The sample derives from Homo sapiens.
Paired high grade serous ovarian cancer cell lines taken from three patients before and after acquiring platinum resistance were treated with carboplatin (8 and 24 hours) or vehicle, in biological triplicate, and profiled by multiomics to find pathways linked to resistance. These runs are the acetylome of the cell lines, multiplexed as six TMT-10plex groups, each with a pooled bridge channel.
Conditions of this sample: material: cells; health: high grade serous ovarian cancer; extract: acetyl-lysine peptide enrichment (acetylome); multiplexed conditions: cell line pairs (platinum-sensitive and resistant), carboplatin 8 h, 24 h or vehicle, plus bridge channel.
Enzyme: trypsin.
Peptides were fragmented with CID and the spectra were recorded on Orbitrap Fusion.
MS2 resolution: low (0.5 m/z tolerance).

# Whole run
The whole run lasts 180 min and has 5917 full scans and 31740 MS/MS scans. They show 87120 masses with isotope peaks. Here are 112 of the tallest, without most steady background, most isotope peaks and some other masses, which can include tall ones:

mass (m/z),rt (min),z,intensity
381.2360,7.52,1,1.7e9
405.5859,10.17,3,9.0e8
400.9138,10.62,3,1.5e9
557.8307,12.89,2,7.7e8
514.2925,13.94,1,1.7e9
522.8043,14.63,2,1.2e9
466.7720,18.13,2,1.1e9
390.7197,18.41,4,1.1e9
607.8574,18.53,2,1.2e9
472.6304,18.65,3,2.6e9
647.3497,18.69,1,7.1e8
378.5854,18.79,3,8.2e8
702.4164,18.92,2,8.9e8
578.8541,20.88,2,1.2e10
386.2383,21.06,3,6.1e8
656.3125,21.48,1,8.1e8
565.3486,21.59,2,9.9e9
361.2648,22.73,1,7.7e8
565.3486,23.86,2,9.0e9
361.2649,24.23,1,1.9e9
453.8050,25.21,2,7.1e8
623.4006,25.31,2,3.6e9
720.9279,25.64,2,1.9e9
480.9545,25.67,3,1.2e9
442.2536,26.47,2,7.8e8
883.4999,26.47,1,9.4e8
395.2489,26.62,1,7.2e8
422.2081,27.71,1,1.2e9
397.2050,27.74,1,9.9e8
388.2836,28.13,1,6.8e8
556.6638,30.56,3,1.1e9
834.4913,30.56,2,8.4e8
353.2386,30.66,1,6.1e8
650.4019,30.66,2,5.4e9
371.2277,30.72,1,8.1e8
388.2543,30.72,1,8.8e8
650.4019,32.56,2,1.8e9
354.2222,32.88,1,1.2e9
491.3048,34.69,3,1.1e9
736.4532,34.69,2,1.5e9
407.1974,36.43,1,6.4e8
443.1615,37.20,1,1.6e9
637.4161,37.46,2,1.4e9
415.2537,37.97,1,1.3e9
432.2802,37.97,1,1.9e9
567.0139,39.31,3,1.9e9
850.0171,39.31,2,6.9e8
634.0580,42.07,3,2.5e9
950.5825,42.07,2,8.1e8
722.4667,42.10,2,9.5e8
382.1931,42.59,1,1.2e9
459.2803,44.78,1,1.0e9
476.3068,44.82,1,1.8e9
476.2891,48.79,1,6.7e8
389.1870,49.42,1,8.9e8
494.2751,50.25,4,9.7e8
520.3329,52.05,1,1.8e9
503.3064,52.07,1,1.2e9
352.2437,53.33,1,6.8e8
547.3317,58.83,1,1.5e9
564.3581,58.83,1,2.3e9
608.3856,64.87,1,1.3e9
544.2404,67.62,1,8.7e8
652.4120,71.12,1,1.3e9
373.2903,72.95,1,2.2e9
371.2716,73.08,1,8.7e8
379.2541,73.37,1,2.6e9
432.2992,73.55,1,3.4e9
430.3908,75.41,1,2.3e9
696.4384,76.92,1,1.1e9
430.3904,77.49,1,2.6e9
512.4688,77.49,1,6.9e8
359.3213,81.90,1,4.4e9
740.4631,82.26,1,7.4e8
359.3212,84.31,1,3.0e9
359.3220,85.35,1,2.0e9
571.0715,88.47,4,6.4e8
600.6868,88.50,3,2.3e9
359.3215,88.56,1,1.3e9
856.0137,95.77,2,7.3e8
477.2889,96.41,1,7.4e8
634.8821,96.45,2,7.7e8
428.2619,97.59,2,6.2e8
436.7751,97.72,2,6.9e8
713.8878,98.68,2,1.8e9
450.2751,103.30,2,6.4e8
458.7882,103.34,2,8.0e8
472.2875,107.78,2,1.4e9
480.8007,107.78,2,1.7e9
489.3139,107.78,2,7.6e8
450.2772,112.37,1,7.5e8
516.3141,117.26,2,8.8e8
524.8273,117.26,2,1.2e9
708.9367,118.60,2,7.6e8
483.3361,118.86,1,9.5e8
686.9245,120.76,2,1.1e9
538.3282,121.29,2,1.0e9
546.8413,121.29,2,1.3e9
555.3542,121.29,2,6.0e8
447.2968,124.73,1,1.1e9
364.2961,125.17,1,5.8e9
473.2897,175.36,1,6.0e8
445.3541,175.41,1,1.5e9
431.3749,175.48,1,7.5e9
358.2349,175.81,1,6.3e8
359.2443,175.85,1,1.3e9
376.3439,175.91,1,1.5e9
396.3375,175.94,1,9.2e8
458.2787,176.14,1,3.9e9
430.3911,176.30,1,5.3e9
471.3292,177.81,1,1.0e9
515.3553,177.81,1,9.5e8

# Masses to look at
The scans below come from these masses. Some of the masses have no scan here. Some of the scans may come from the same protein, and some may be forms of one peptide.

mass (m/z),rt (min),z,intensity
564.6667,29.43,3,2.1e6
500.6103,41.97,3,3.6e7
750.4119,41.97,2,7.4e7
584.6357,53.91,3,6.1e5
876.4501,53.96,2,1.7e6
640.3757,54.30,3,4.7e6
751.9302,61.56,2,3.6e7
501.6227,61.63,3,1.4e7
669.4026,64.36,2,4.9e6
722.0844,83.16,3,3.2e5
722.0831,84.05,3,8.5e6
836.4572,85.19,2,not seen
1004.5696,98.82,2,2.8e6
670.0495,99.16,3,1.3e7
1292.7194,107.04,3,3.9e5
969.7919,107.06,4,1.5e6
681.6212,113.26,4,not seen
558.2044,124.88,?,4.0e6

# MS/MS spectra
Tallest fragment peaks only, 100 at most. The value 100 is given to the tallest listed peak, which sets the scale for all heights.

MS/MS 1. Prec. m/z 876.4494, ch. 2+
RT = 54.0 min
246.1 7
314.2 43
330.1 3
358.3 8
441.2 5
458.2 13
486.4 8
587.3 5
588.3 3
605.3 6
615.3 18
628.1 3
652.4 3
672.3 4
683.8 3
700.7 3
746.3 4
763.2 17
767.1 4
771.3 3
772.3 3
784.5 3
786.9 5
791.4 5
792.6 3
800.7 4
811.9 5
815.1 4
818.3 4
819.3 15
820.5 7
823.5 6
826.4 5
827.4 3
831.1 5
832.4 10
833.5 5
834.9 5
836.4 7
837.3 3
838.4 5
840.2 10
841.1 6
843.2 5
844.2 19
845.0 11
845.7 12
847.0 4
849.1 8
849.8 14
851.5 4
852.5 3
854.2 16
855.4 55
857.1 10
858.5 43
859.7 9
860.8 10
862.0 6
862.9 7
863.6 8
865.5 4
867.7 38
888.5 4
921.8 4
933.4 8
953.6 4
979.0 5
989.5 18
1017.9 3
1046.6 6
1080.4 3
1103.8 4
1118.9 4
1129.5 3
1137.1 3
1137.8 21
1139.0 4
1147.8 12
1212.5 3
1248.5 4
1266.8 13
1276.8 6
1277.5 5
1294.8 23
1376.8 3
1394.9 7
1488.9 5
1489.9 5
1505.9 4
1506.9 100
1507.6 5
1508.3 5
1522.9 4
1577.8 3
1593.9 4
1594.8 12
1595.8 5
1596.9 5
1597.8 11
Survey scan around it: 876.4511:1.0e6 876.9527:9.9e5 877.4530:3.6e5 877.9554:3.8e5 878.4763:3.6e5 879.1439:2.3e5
Sequence: [TMT6plex]-QQEGFK[Acetyl]GTFPDAR
Certainty: very high
Other possibilities: nothing close
Source protein: Non-POU domain-containing octamer-binding protein (NONO, Q15233)
Identified fragments: 246.1 [y2+], 358.3 [b1+], 441.2 [y4-NH3+], 458.2 [y4+ or a2+], 486.4 [b2+], 605.3 [y5+], 615.3 [b3+], 672.3 [b4+], 763.2 [y7+], 791.4 [a5+], 819.3 [b5+], 820.5 [b5+ isotope], 867.7 [p-H2O++], 989.5 [b6+], 1046.6 [b7+], 1137.8 [y10+], 1147.8 [b8+], 1266.8 [y11+], 1276.8 [b9-H2O+], 1294.8 [b9+], 1376.8 [y12-H2O+], 1394.9 [y12+], 1488.9 [b11-H2O+], 1489.9 [b11-NH3+], 1506.9 [b11+], 1577.8 [b12+]

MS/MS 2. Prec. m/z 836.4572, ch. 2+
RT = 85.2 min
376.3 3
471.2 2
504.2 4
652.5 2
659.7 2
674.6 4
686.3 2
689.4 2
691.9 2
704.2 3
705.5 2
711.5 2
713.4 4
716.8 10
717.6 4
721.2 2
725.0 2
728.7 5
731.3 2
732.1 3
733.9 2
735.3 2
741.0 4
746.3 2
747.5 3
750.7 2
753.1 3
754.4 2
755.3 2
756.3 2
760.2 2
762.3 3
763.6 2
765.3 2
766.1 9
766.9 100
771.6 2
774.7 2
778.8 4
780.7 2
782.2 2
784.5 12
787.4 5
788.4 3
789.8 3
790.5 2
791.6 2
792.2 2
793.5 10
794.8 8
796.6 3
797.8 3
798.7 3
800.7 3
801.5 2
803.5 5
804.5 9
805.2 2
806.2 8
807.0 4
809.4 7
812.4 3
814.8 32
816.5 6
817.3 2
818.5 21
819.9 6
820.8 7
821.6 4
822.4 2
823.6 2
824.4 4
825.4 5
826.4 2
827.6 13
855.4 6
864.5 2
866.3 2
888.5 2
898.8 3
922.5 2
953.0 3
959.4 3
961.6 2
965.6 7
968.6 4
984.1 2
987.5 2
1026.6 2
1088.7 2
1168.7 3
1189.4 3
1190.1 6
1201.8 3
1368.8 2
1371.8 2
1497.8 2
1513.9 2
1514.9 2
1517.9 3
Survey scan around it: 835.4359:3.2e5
Sequence: [TMT6plex]-AK[Acetyl]LEAAIAEAEER
Certainty: high
Other possibilities: nothing close
Source protein: Keratin, type II cytoskeletal 7 (KRT7, P08729) (or a close relative)
Identified fragments: 504.2 [y4+], 704.2 [y6+], 713.4 [b4+], 784.5 [b5+], 827.6 [p-H2O++], 855.4 [b6+], 959.4 [y9+], 968.6 [b7+], 1168.7 [b9+], 1371.8 [y12+], 1497.8 [b12+]

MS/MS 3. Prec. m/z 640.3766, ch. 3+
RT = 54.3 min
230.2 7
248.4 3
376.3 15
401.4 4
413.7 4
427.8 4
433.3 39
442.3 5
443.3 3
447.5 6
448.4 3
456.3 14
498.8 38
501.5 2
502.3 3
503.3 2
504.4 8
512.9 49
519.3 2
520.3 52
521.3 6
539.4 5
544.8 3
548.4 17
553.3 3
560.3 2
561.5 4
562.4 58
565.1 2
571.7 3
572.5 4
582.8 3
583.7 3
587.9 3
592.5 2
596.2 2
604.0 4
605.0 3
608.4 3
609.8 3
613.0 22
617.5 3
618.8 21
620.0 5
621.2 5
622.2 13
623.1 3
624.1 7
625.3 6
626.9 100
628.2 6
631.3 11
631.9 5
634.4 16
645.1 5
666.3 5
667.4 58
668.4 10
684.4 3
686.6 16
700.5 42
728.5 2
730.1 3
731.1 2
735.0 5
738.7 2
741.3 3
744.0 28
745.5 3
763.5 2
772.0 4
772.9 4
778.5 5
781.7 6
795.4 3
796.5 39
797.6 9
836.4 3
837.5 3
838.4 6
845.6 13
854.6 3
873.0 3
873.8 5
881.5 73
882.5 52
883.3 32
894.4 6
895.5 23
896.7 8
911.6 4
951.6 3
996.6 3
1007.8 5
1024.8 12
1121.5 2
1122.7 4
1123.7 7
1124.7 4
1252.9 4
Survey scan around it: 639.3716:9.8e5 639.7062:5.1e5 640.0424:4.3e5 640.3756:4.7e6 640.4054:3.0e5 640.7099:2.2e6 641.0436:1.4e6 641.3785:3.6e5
Sequence: [TMT6plex]-GRPSGK[Acetyl]GIVEFSGK[TMT6plex]
Certainty: very high
Other possibilities: nothing close
Source protein: Non-POU domain-containing octamer-binding protein (NONO, Q15233)
Identified fragments: 376.3 [y1+], 433.3 [y2+], 456.3 [b7++], 502.3 [y3-H2O+], 512.9 [b8++], 520.3 [y3+], 521.3 [y3+ isotope], 562.4 [b9++], 618.8 [y9++], 626.9 [b10++], 634.4 [p-H2O+++], 667.4 [y4+], 668.4 [y4+ isotope], 684.4 [b5+], 700.5 [b11++], 744.0 [b12++], 796.5 [y5+], 797.6 [y5+ isotope], 854.6 [b6+], 895.5 [y6+], 896.7 [y6+ isotope], 911.6 [b7+], 1123.7 [b9+], 1124.7 [b9+ isotope]

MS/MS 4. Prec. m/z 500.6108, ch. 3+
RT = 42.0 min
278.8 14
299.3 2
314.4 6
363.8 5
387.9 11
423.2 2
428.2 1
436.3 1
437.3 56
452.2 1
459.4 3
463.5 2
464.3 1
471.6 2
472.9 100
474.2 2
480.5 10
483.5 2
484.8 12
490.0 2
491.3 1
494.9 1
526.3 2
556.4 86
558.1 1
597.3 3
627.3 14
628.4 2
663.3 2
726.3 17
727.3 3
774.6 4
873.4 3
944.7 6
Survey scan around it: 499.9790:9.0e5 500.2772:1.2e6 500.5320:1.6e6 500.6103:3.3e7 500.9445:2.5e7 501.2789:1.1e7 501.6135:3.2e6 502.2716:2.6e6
Sequence: [TMT6plex]-AAPGAEFAPNK[Acetyl]R
Certainty: very high
Other possibilities: nothing close
Source protein: Non-POU domain-containing octamer-binding protein (NONO, Q15233)
Identified fragments: 278.8 [y4++], 314.4 [y5++], 363.8 [b6++], 387.9 [y6++], 437.3 [b7++], 459.4 [y3+], 472.9 [b8++], 556.4 [y4+], 597.3 [b5+], 627.3 [y5+], 628.4 [y5+ isotope], 663.3 [b11++], 726.3 [b6+], 727.3 [b6+ isotope], 774.6 [y6+], 873.4 [b7+], 944.7 [b8+]

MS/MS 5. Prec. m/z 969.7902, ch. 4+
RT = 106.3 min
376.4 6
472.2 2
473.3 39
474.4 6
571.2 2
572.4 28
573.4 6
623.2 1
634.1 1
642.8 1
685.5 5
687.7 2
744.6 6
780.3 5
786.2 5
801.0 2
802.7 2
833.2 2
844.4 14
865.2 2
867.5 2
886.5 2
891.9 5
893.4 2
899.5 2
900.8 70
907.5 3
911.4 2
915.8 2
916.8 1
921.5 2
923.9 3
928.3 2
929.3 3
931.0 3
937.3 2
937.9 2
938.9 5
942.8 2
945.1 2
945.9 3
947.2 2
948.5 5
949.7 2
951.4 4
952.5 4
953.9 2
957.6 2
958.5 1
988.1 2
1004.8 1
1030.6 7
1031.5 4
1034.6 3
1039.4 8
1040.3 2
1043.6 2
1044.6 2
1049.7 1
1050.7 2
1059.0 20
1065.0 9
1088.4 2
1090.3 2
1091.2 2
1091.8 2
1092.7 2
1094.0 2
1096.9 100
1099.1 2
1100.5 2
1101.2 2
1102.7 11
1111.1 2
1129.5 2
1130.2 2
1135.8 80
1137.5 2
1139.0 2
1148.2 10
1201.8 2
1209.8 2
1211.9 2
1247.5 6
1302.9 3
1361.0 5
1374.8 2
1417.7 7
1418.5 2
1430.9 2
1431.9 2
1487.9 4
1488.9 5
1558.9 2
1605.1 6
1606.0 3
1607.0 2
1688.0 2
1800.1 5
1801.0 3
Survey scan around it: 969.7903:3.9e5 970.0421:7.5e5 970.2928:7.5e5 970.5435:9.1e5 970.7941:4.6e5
Sequence: [TMT6plex]-VMQQQQQTTQQQLPQK[Acetyl]VQAQVIQETIVPK[TMT6plex]
Certainty: very high
Other possibilities: nothing close
Source protein: Splicing factor 3A subunit 1 (SF3A1, Q15459)
Identified fragments: 473.3 [y2+], 474.4 [y2+ isotope], 572.4 [y3+], 573.4 [y3+ isotope], 685.5 [y4+], 844.4 [b5+], 900.8 [b13++], 1043.6 [y7+], 1044.6 [y7+ isotope], 1096.9 [y26+++], 1100.5 [b7+]

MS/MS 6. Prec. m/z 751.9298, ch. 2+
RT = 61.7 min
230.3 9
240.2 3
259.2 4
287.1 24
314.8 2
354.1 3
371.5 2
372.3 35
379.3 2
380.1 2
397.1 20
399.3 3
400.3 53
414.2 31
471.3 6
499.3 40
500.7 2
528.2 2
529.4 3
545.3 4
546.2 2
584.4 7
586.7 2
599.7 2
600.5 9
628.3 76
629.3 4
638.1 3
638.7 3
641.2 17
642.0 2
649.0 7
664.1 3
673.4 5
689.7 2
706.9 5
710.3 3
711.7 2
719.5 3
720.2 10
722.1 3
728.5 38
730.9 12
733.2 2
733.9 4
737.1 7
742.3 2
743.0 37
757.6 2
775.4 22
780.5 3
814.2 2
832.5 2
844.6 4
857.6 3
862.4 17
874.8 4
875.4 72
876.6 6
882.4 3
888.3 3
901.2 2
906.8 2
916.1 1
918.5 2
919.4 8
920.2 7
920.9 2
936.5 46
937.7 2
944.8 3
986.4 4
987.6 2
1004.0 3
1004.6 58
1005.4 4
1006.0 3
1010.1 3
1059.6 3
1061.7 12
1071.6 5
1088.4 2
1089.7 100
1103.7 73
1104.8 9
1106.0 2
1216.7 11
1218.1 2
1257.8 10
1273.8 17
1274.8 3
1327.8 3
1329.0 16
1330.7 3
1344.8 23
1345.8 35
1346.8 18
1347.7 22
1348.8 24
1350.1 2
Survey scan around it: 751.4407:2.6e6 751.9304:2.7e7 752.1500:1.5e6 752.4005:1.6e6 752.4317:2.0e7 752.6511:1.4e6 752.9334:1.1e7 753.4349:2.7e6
Sequence: [TMT6plex]-GIVEFSGK[Acetyl]PAAR
Certainty: very high
Other possibilities: nothing close
Source protein: Non-POU domain-containing octamer-binding protein (NONO, Q15233)
Identified fragments: 259.2 [a1+], 287.1 [b1+], 372.3 [a2+], 397.1 [y4-NH3+], 400.3 [b2+], 414.2 [y4+], 471.3 [a3+], 499.3 [b3+], 584.4 [y5+], 628.3 [b4+], 629.3 [b4+ isotope], 641.2 [y6+], 642.0 [y6+ isotope], 710.3 [y7-H2O+], 728.5 [y7+], 743.0 [p-H2O++], 775.4 [b5+], 857.6 [y8-H2O+], 862.4 [b6+], 875.4 [y8+], 876.6 [y8+ isotope], 919.4 [b7+], 986.4 [y9-H2O+], 1004.6 [y9+], 1061.7 [a8+], 1071.6 [b8-H2O+], 1089.7 [b8+], 1103.7 [y10+], 1104.8 [y10+ isotope], 1216.7 [y11+], 1257.8 [b10+]

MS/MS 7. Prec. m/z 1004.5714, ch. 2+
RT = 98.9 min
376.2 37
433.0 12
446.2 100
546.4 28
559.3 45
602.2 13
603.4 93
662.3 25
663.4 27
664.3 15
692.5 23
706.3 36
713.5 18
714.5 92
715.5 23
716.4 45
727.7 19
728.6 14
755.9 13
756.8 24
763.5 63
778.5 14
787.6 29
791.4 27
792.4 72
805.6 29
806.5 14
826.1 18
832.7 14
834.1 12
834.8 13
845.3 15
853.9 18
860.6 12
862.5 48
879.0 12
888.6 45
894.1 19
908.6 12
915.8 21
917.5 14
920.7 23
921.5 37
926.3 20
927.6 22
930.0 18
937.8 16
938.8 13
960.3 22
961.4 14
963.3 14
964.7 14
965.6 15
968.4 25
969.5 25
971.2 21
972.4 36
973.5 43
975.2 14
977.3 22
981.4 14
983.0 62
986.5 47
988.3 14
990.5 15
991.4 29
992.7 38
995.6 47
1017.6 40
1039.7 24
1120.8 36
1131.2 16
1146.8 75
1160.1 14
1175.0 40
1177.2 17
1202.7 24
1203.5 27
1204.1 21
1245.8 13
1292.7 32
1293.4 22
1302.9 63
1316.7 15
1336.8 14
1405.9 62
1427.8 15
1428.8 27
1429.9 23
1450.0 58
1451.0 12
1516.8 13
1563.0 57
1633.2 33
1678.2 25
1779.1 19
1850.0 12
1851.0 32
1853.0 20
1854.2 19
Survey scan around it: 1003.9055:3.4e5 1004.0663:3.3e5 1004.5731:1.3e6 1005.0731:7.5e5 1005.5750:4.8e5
Sequence: [TMT6plex]-TDIFGVEETAIGK[Acetyl]K[TMT6plex]
Certainty: very high
Other possibilities: nothing close
Source protein: Splicing factor 3A subunit 1 (SF3A1, Q15459)
Identified fragments: 376.2 [y1+], 446.2 [b2+], 546.4 [y2+], 559.3 [b3+], 603.4 [y3+], 706.3 [b4+], 716.4 [y4+], 763.5 [b5+], 787.6 [y5+], 862.5 [b6+], 888.6 [y6+], 973.5 [b7-H2O+], 991.4 [b7+], 995.6 [p-H2O++], 1017.6 [y7+], 1120.8 [b8+], 1146.8 [y8+], 1203.5 [b9-H2O+], 1245.8 [y9+], 1292.7 [b10+], 1302.9 [y10+], 1405.9 [b11+], 1450.0 [y11+], 1451.0 [y11+ isotope], 1563.0 [y12+]

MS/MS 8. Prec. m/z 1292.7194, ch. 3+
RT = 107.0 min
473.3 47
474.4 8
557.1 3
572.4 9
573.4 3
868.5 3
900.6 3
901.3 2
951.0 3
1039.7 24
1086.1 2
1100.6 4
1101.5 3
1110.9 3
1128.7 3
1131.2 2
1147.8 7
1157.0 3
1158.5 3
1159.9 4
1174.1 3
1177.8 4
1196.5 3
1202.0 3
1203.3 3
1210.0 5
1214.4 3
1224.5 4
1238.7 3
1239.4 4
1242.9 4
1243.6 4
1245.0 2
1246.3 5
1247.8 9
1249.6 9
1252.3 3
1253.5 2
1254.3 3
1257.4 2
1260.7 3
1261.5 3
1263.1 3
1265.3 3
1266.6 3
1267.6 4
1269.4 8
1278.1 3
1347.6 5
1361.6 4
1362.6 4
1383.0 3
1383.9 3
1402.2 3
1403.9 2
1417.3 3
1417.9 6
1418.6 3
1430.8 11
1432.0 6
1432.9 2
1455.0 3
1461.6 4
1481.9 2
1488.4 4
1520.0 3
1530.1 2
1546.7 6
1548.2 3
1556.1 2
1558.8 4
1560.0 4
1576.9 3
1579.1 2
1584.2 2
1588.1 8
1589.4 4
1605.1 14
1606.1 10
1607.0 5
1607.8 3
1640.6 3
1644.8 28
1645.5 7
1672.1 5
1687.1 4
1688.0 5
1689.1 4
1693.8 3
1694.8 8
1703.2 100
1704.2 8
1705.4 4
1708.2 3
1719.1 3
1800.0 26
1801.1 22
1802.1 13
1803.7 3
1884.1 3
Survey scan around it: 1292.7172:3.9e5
Same neutral mass as scan 5, in a different charge state. Shared peaks include scan 5's b7+, y2+ and y3+.
Sequence: [TMT6plex]-VMQQQQQTTQQQLPQK[Acetyl]VQAQVIQETIVPK[TMT6plex]
Certainty: very high
Other possibilities: nothing close
Source protein: Splicing factor 3A subunit 1 (SF3A1, Q15459)
Identified fragments: 473.3 [y2+], 474.4 [y2+ isotope], 572.4 [y3+], 573.4 [y3+ isotope], 1100.6 [b7+], 1101.5 [b7+ isotope], 1147.8 [b17++], 1159.9 [y18++], 1383.9 [y10+], 1417.3 [b22++], 1430.8 [b10+], 1455.0 [y11+], 1558.8 [b11+], 1560.0 [b11+ isotope], 1644.8 [y26++], 1800.0 [b13+], 1801.1 [b13+ isotope]

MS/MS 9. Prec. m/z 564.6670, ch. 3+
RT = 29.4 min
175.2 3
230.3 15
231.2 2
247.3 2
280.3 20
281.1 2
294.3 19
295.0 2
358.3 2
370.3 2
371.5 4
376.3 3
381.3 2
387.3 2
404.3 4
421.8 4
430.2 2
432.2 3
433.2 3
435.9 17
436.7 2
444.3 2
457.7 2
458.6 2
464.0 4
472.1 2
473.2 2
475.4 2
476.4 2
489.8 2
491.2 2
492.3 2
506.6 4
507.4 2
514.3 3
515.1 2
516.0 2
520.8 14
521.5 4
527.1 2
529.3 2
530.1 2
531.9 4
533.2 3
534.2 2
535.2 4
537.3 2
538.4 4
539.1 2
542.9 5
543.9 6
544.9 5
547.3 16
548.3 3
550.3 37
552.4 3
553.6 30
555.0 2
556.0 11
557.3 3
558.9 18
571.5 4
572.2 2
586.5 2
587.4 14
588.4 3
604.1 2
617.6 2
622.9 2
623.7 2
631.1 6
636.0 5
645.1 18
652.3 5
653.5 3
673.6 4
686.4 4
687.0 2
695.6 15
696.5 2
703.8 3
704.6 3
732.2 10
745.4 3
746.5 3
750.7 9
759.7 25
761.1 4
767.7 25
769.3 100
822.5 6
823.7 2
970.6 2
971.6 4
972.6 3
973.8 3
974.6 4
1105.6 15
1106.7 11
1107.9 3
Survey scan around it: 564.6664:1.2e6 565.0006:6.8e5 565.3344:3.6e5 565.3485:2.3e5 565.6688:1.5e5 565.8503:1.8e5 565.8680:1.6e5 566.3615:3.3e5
Sequence: [TMT6plex]-K[TMT6plex]PGEK[Acetyl]TFTQR
Certainty: very high
Other possibilities: nothing close
Source protein: Non-POU domain-containing octamer-binding protein (NONO, Q15233)
Identified fragments: 175.2 [y1+], 294.3 [b1++], 404.3 [y3+], 435.9 [b4++], 520.8 [b5++], 553.6 [y9++], 558.9 [p-H2O+++], 571.5 [b6++], 587.4 [b1+], 588.4 [b1+ isotope], 645.1 [b7++], 652.3 [y5+], 653.5 [y5+ isotope], 695.6 [b8++], 750.7 [b9-H2O++], 759.7 [b9++], 822.5 [y6+], 1105.6 [y9+], 1106.7 [y9+ isotope]

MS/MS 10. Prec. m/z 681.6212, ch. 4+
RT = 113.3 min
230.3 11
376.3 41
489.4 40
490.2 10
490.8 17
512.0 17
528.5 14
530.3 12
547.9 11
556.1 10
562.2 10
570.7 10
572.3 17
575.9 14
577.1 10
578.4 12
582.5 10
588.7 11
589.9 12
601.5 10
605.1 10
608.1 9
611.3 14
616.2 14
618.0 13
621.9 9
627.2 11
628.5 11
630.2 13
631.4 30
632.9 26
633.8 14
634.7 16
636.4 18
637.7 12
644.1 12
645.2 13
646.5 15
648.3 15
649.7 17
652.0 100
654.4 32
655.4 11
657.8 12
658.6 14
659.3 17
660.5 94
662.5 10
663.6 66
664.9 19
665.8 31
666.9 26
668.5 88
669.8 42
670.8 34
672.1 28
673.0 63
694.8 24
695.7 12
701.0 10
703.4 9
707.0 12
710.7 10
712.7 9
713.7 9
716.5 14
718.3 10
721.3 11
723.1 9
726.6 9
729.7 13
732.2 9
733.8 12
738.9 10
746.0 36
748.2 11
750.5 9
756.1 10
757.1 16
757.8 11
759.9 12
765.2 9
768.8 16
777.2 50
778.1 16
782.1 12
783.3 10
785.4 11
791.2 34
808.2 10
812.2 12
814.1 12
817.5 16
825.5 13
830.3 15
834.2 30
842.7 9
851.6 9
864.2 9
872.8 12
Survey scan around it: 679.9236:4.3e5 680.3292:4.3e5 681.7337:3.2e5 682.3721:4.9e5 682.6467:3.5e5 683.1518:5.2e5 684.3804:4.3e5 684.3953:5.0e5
Sequence: [TMT6plex]-DSNSLAYYNMANGAVIHLALK[TMT6plex]
Certainty: very high
Other possibilities: nothing close
Source protein: Splicing factor 3A subunit 1 (SF3A1, Q15459)
Identified fragments: 376.3 [y1+], 489.4 [y2+], 668.5 [y11++], 694.8 [b10++], 733.8 [y12++], 791.2 [y13++]

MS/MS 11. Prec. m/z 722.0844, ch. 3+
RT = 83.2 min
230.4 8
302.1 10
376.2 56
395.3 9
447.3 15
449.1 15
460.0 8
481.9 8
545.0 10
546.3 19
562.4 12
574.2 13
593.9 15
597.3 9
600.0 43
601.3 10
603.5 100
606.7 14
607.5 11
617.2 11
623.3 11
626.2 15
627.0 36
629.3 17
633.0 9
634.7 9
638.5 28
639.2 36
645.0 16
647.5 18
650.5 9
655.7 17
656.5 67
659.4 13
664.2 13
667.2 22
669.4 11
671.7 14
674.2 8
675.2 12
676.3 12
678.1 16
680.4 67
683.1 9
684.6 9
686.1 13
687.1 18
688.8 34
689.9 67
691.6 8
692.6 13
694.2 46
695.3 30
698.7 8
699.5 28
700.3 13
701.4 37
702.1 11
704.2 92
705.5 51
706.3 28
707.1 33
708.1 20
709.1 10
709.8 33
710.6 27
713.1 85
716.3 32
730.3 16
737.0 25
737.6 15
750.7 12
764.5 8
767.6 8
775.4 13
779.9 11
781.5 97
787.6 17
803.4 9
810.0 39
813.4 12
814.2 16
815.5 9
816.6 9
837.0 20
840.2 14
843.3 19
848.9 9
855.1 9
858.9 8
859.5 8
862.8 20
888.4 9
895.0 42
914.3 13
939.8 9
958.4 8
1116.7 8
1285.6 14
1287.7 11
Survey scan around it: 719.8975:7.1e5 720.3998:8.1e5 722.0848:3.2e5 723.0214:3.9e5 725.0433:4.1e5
Compared with scan 7, the neutral mass is about 156.10 Da heavier. Recurring here: that scan's y1+, y2+, y3+, y5+ and y6+.
Sequence: [TMT6plex]-RTDIFGVEETAIGK[Acetyl]K[TMT6plex]
Certainty: very high
Other possibilities: nothing close
Source protein: Splicing factor 3A subunit 1 (SF3A1, Q15459)
Identified fragments: 376.2 [y1+], 546.3 [y2+], 603.5 [y3+], 623.3 [y9++], 639.2 [b9++], 680.4 [b10-H2O++], 781.5 [b12++], 787.6 [y5+], 810.0 [b13++], 888.4 [y6+], 895.0 [b14++]

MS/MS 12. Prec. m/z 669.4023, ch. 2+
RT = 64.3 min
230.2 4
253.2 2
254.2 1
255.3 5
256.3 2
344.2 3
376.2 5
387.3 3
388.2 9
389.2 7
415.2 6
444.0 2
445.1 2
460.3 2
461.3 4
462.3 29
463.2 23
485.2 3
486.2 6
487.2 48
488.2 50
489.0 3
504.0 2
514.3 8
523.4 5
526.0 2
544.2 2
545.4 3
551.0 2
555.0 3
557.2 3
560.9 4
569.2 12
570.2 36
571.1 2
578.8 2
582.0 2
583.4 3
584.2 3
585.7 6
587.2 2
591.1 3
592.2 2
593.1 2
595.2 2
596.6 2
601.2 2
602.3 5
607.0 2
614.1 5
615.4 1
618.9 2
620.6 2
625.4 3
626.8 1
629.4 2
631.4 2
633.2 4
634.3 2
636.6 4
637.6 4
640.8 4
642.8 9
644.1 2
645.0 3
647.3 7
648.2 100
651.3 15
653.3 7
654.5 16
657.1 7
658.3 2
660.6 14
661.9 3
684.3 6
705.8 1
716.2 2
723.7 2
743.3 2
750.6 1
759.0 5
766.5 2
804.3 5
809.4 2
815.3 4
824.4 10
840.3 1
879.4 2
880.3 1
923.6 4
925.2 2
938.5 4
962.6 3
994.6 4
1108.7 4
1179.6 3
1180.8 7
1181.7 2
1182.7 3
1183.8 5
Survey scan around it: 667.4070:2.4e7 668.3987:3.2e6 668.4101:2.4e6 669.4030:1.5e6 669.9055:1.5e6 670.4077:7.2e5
Sequence: [TMT6plex]-NAVK[Acetyl]MFK[TMT6plex]
Certainty: very high
Other possibilities: nothing close
Source protein: Glycerol-3-phosphate acyltransferase 1, mitochondrial (GPAM, Q9HCL2)
Identified fragments: 344.2 [b1+], 376.2 [y1+], 387.3 [a2+], 415.2 [b2+], 462.3 [y5++], 514.3 [b3+], 523.4 [y2+], 654.5 [y3+], 660.6 [p-H2O++], 684.3 [b4+], 815.3 [b5+], 824.4 [y4+], 923.6 [y5+], 962.6 [b6+], 994.6 [y6+]

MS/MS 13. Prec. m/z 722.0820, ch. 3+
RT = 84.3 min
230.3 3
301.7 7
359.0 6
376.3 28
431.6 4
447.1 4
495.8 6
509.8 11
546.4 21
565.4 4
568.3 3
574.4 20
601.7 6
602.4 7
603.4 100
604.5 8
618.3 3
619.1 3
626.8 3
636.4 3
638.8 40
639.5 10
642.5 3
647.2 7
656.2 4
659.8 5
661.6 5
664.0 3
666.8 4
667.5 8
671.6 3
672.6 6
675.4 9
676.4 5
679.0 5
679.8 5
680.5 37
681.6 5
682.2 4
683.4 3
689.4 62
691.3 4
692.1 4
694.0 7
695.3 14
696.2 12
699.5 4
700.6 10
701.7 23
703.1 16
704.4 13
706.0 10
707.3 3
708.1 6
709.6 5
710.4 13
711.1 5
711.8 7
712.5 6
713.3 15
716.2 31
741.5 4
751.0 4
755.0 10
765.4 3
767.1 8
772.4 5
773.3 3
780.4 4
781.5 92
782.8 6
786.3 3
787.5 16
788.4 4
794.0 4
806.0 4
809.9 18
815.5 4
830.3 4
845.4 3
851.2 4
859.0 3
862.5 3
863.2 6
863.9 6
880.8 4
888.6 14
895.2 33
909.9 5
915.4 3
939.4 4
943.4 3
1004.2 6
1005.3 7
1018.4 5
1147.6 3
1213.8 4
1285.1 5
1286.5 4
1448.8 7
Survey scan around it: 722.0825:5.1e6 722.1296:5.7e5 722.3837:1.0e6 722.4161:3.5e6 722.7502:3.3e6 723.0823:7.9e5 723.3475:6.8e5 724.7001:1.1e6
Same precursor as scan 11. Shared peaks include scan 11's b12++, b13++, b14++, y1+, y2+, y3+, y5+ and y6+.
Sequence: [TMT6plex]-RTDIFGVEETAIGK[Acetyl]K[TMT6plex]
Certainty: very high
Other possibilities: nothing close
Source protein: Splicing factor 3A subunit 1 (SF3A1, Q15459)
Identified fragments: 376.3 [y1+], 509.8 [b7++ or y7++], 546.4 [y2+], 602.4 [b3+], 603.4 [y3+], 604.5 [y3+ isotope], 638.8 [b9++], 680.5 [b10-H2O++], 689.4 [b10++], 699.5 [y4-NH3+], 716.2 [p-H2O+++], 781.5 [b12++], 787.5 [y5+], 788.4 [y5+ isotope], 809.9 [b13++], 862.5 [b5+], 888.6 [y6+], 895.2 [b14++], 1147.6 [b8+], 1448.8 [b11+]

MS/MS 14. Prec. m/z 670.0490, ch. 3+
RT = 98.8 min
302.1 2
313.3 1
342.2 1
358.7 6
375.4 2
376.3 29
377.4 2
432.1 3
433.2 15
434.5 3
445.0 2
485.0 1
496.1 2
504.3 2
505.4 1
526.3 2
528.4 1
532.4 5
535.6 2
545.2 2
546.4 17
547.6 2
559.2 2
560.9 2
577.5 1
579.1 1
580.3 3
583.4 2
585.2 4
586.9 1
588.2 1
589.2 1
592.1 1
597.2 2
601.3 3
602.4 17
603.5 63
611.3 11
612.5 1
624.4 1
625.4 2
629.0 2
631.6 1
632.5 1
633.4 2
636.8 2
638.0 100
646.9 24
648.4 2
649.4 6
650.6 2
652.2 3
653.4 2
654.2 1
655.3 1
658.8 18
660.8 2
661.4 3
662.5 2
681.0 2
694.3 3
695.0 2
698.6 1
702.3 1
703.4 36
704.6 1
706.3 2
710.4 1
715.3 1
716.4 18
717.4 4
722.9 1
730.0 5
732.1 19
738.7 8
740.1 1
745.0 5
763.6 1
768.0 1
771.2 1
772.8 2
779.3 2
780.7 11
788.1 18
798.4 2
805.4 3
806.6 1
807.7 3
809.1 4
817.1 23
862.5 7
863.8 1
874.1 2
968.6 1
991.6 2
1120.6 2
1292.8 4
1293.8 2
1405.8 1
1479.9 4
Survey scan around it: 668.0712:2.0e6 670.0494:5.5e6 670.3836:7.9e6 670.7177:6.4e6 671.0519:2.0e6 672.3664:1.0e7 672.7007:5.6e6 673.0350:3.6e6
The same neutral mass as scan 7, in a different charge state and at about the same time. Recurring here: scan 7's b6+, b7+, b10+, y1+, y2+, y3+ and y4+.
Sequence: [TMT6plex]-TDIFGVEETAIGK[Acetyl]K[TMT6plex]
Certainty: very high
Other possibilities: nothing close
Source protein: Splicing factor 3A subunit 1 (SF3A1, Q15459)
Identified fragments: 376.3 [y1+], 377.4 [y1+ isotope], 546.4 [y2+], 547.6 [y2+ isotope], 560.9 [b8++], 602.4 [b9-H2O++], 603.5 [y3+], 611.3 [b9++], 638.0 [b10-H2O++], 646.9 [b10++], 652.2 [y10++], 703.4 [b11++], 716.4 [y4+], 717.4 [y4+ isotope], 732.1 [b12++], 817.1 [b13++], 862.5 [b6+], 991.6 [b7+], 1292.8 [b10+], 1293.8 [b10+ isotope]

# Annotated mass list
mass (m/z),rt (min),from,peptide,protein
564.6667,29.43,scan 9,[TMT6plex]-K[TMT6plex]PGEK[Acetyl]TFTQR,NONO
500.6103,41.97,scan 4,[TMT6plex]-AAPGAEFAPNK[Acetyl]R,NONO
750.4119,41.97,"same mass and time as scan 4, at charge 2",[TMT6plex]-AAPGAEFAPNK[Acetyl]R,NONO
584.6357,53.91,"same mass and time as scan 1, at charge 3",[TMT6plex]-QQEGFK[Acetyl]GTFPDAR,NONO
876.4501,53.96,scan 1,[TMT6plex]-QQEGFK[Acetyl]GTFPDAR,NONO
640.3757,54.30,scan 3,[TMT6plex]-GRPSGK[Acetyl]GIVEFSGK[TMT6plex],NONO
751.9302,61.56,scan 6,[TMT6plex]-GIVEFSGK[Acetyl]PAAR,NONO
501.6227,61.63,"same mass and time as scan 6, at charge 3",[TMT6plex]-GIVEFSGK[Acetyl]PAAR,NONO
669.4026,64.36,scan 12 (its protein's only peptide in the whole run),[TMT6plex]-NAVK[Acetyl]MFK[TMT6plex],GPAM (rests on one peptide)
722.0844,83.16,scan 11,[TMT6plex]-RTDIFGVEETAIGK[Acetyl]K[TMT6plex],SF3A1
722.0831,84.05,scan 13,[TMT6plex]-RTDIFGVEETAIGK[Acetyl]K[TMT6plex],SF3A1
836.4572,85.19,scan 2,[TMT6plex]-AK[Acetyl]LEAAIAEAEER,KRT7 (or a close relative)
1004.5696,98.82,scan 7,[TMT6plex]-TDIFGVEETAIGK[Acetyl]K[TMT6plex],SF3A1
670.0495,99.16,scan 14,[TMT6plex]-TDIFGVEETAIGK[Acetyl]K[TMT6plex],SF3A1
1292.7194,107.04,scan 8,[TMT6plex]-VMQQQQQTTQQQLPQK[Acetyl]VQAQVIQETIVPK[TMT6plex],SF3A1
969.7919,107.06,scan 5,[TMT6plex]-VMQQQQQTTQQQLPQK[Acetyl]VQAQVIQETIVPK[TMT6plex],SF3A1
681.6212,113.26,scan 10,[TMT6plex]-DSNSLAYYNMANGAVIHLALK[TMT6plex],SF3A1
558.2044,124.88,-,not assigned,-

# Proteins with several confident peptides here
- Scans 1, 3, 4, 6 and 9: 5 peptides of Non-POU domain-containing octamer-binding protein (NONO, Q15233). These scans cover residues 64-73, 185-202, 366-378 and 457-468 of its 471 residues.
- Scans 5, 7, 8, 10, 11, 13 and 14: 4 peptides of Splicing factor 3A subunit 1 (SF3A1, Q15459). These scans cover residues 116-144, 473-487 and 766-786 of its 793 residues.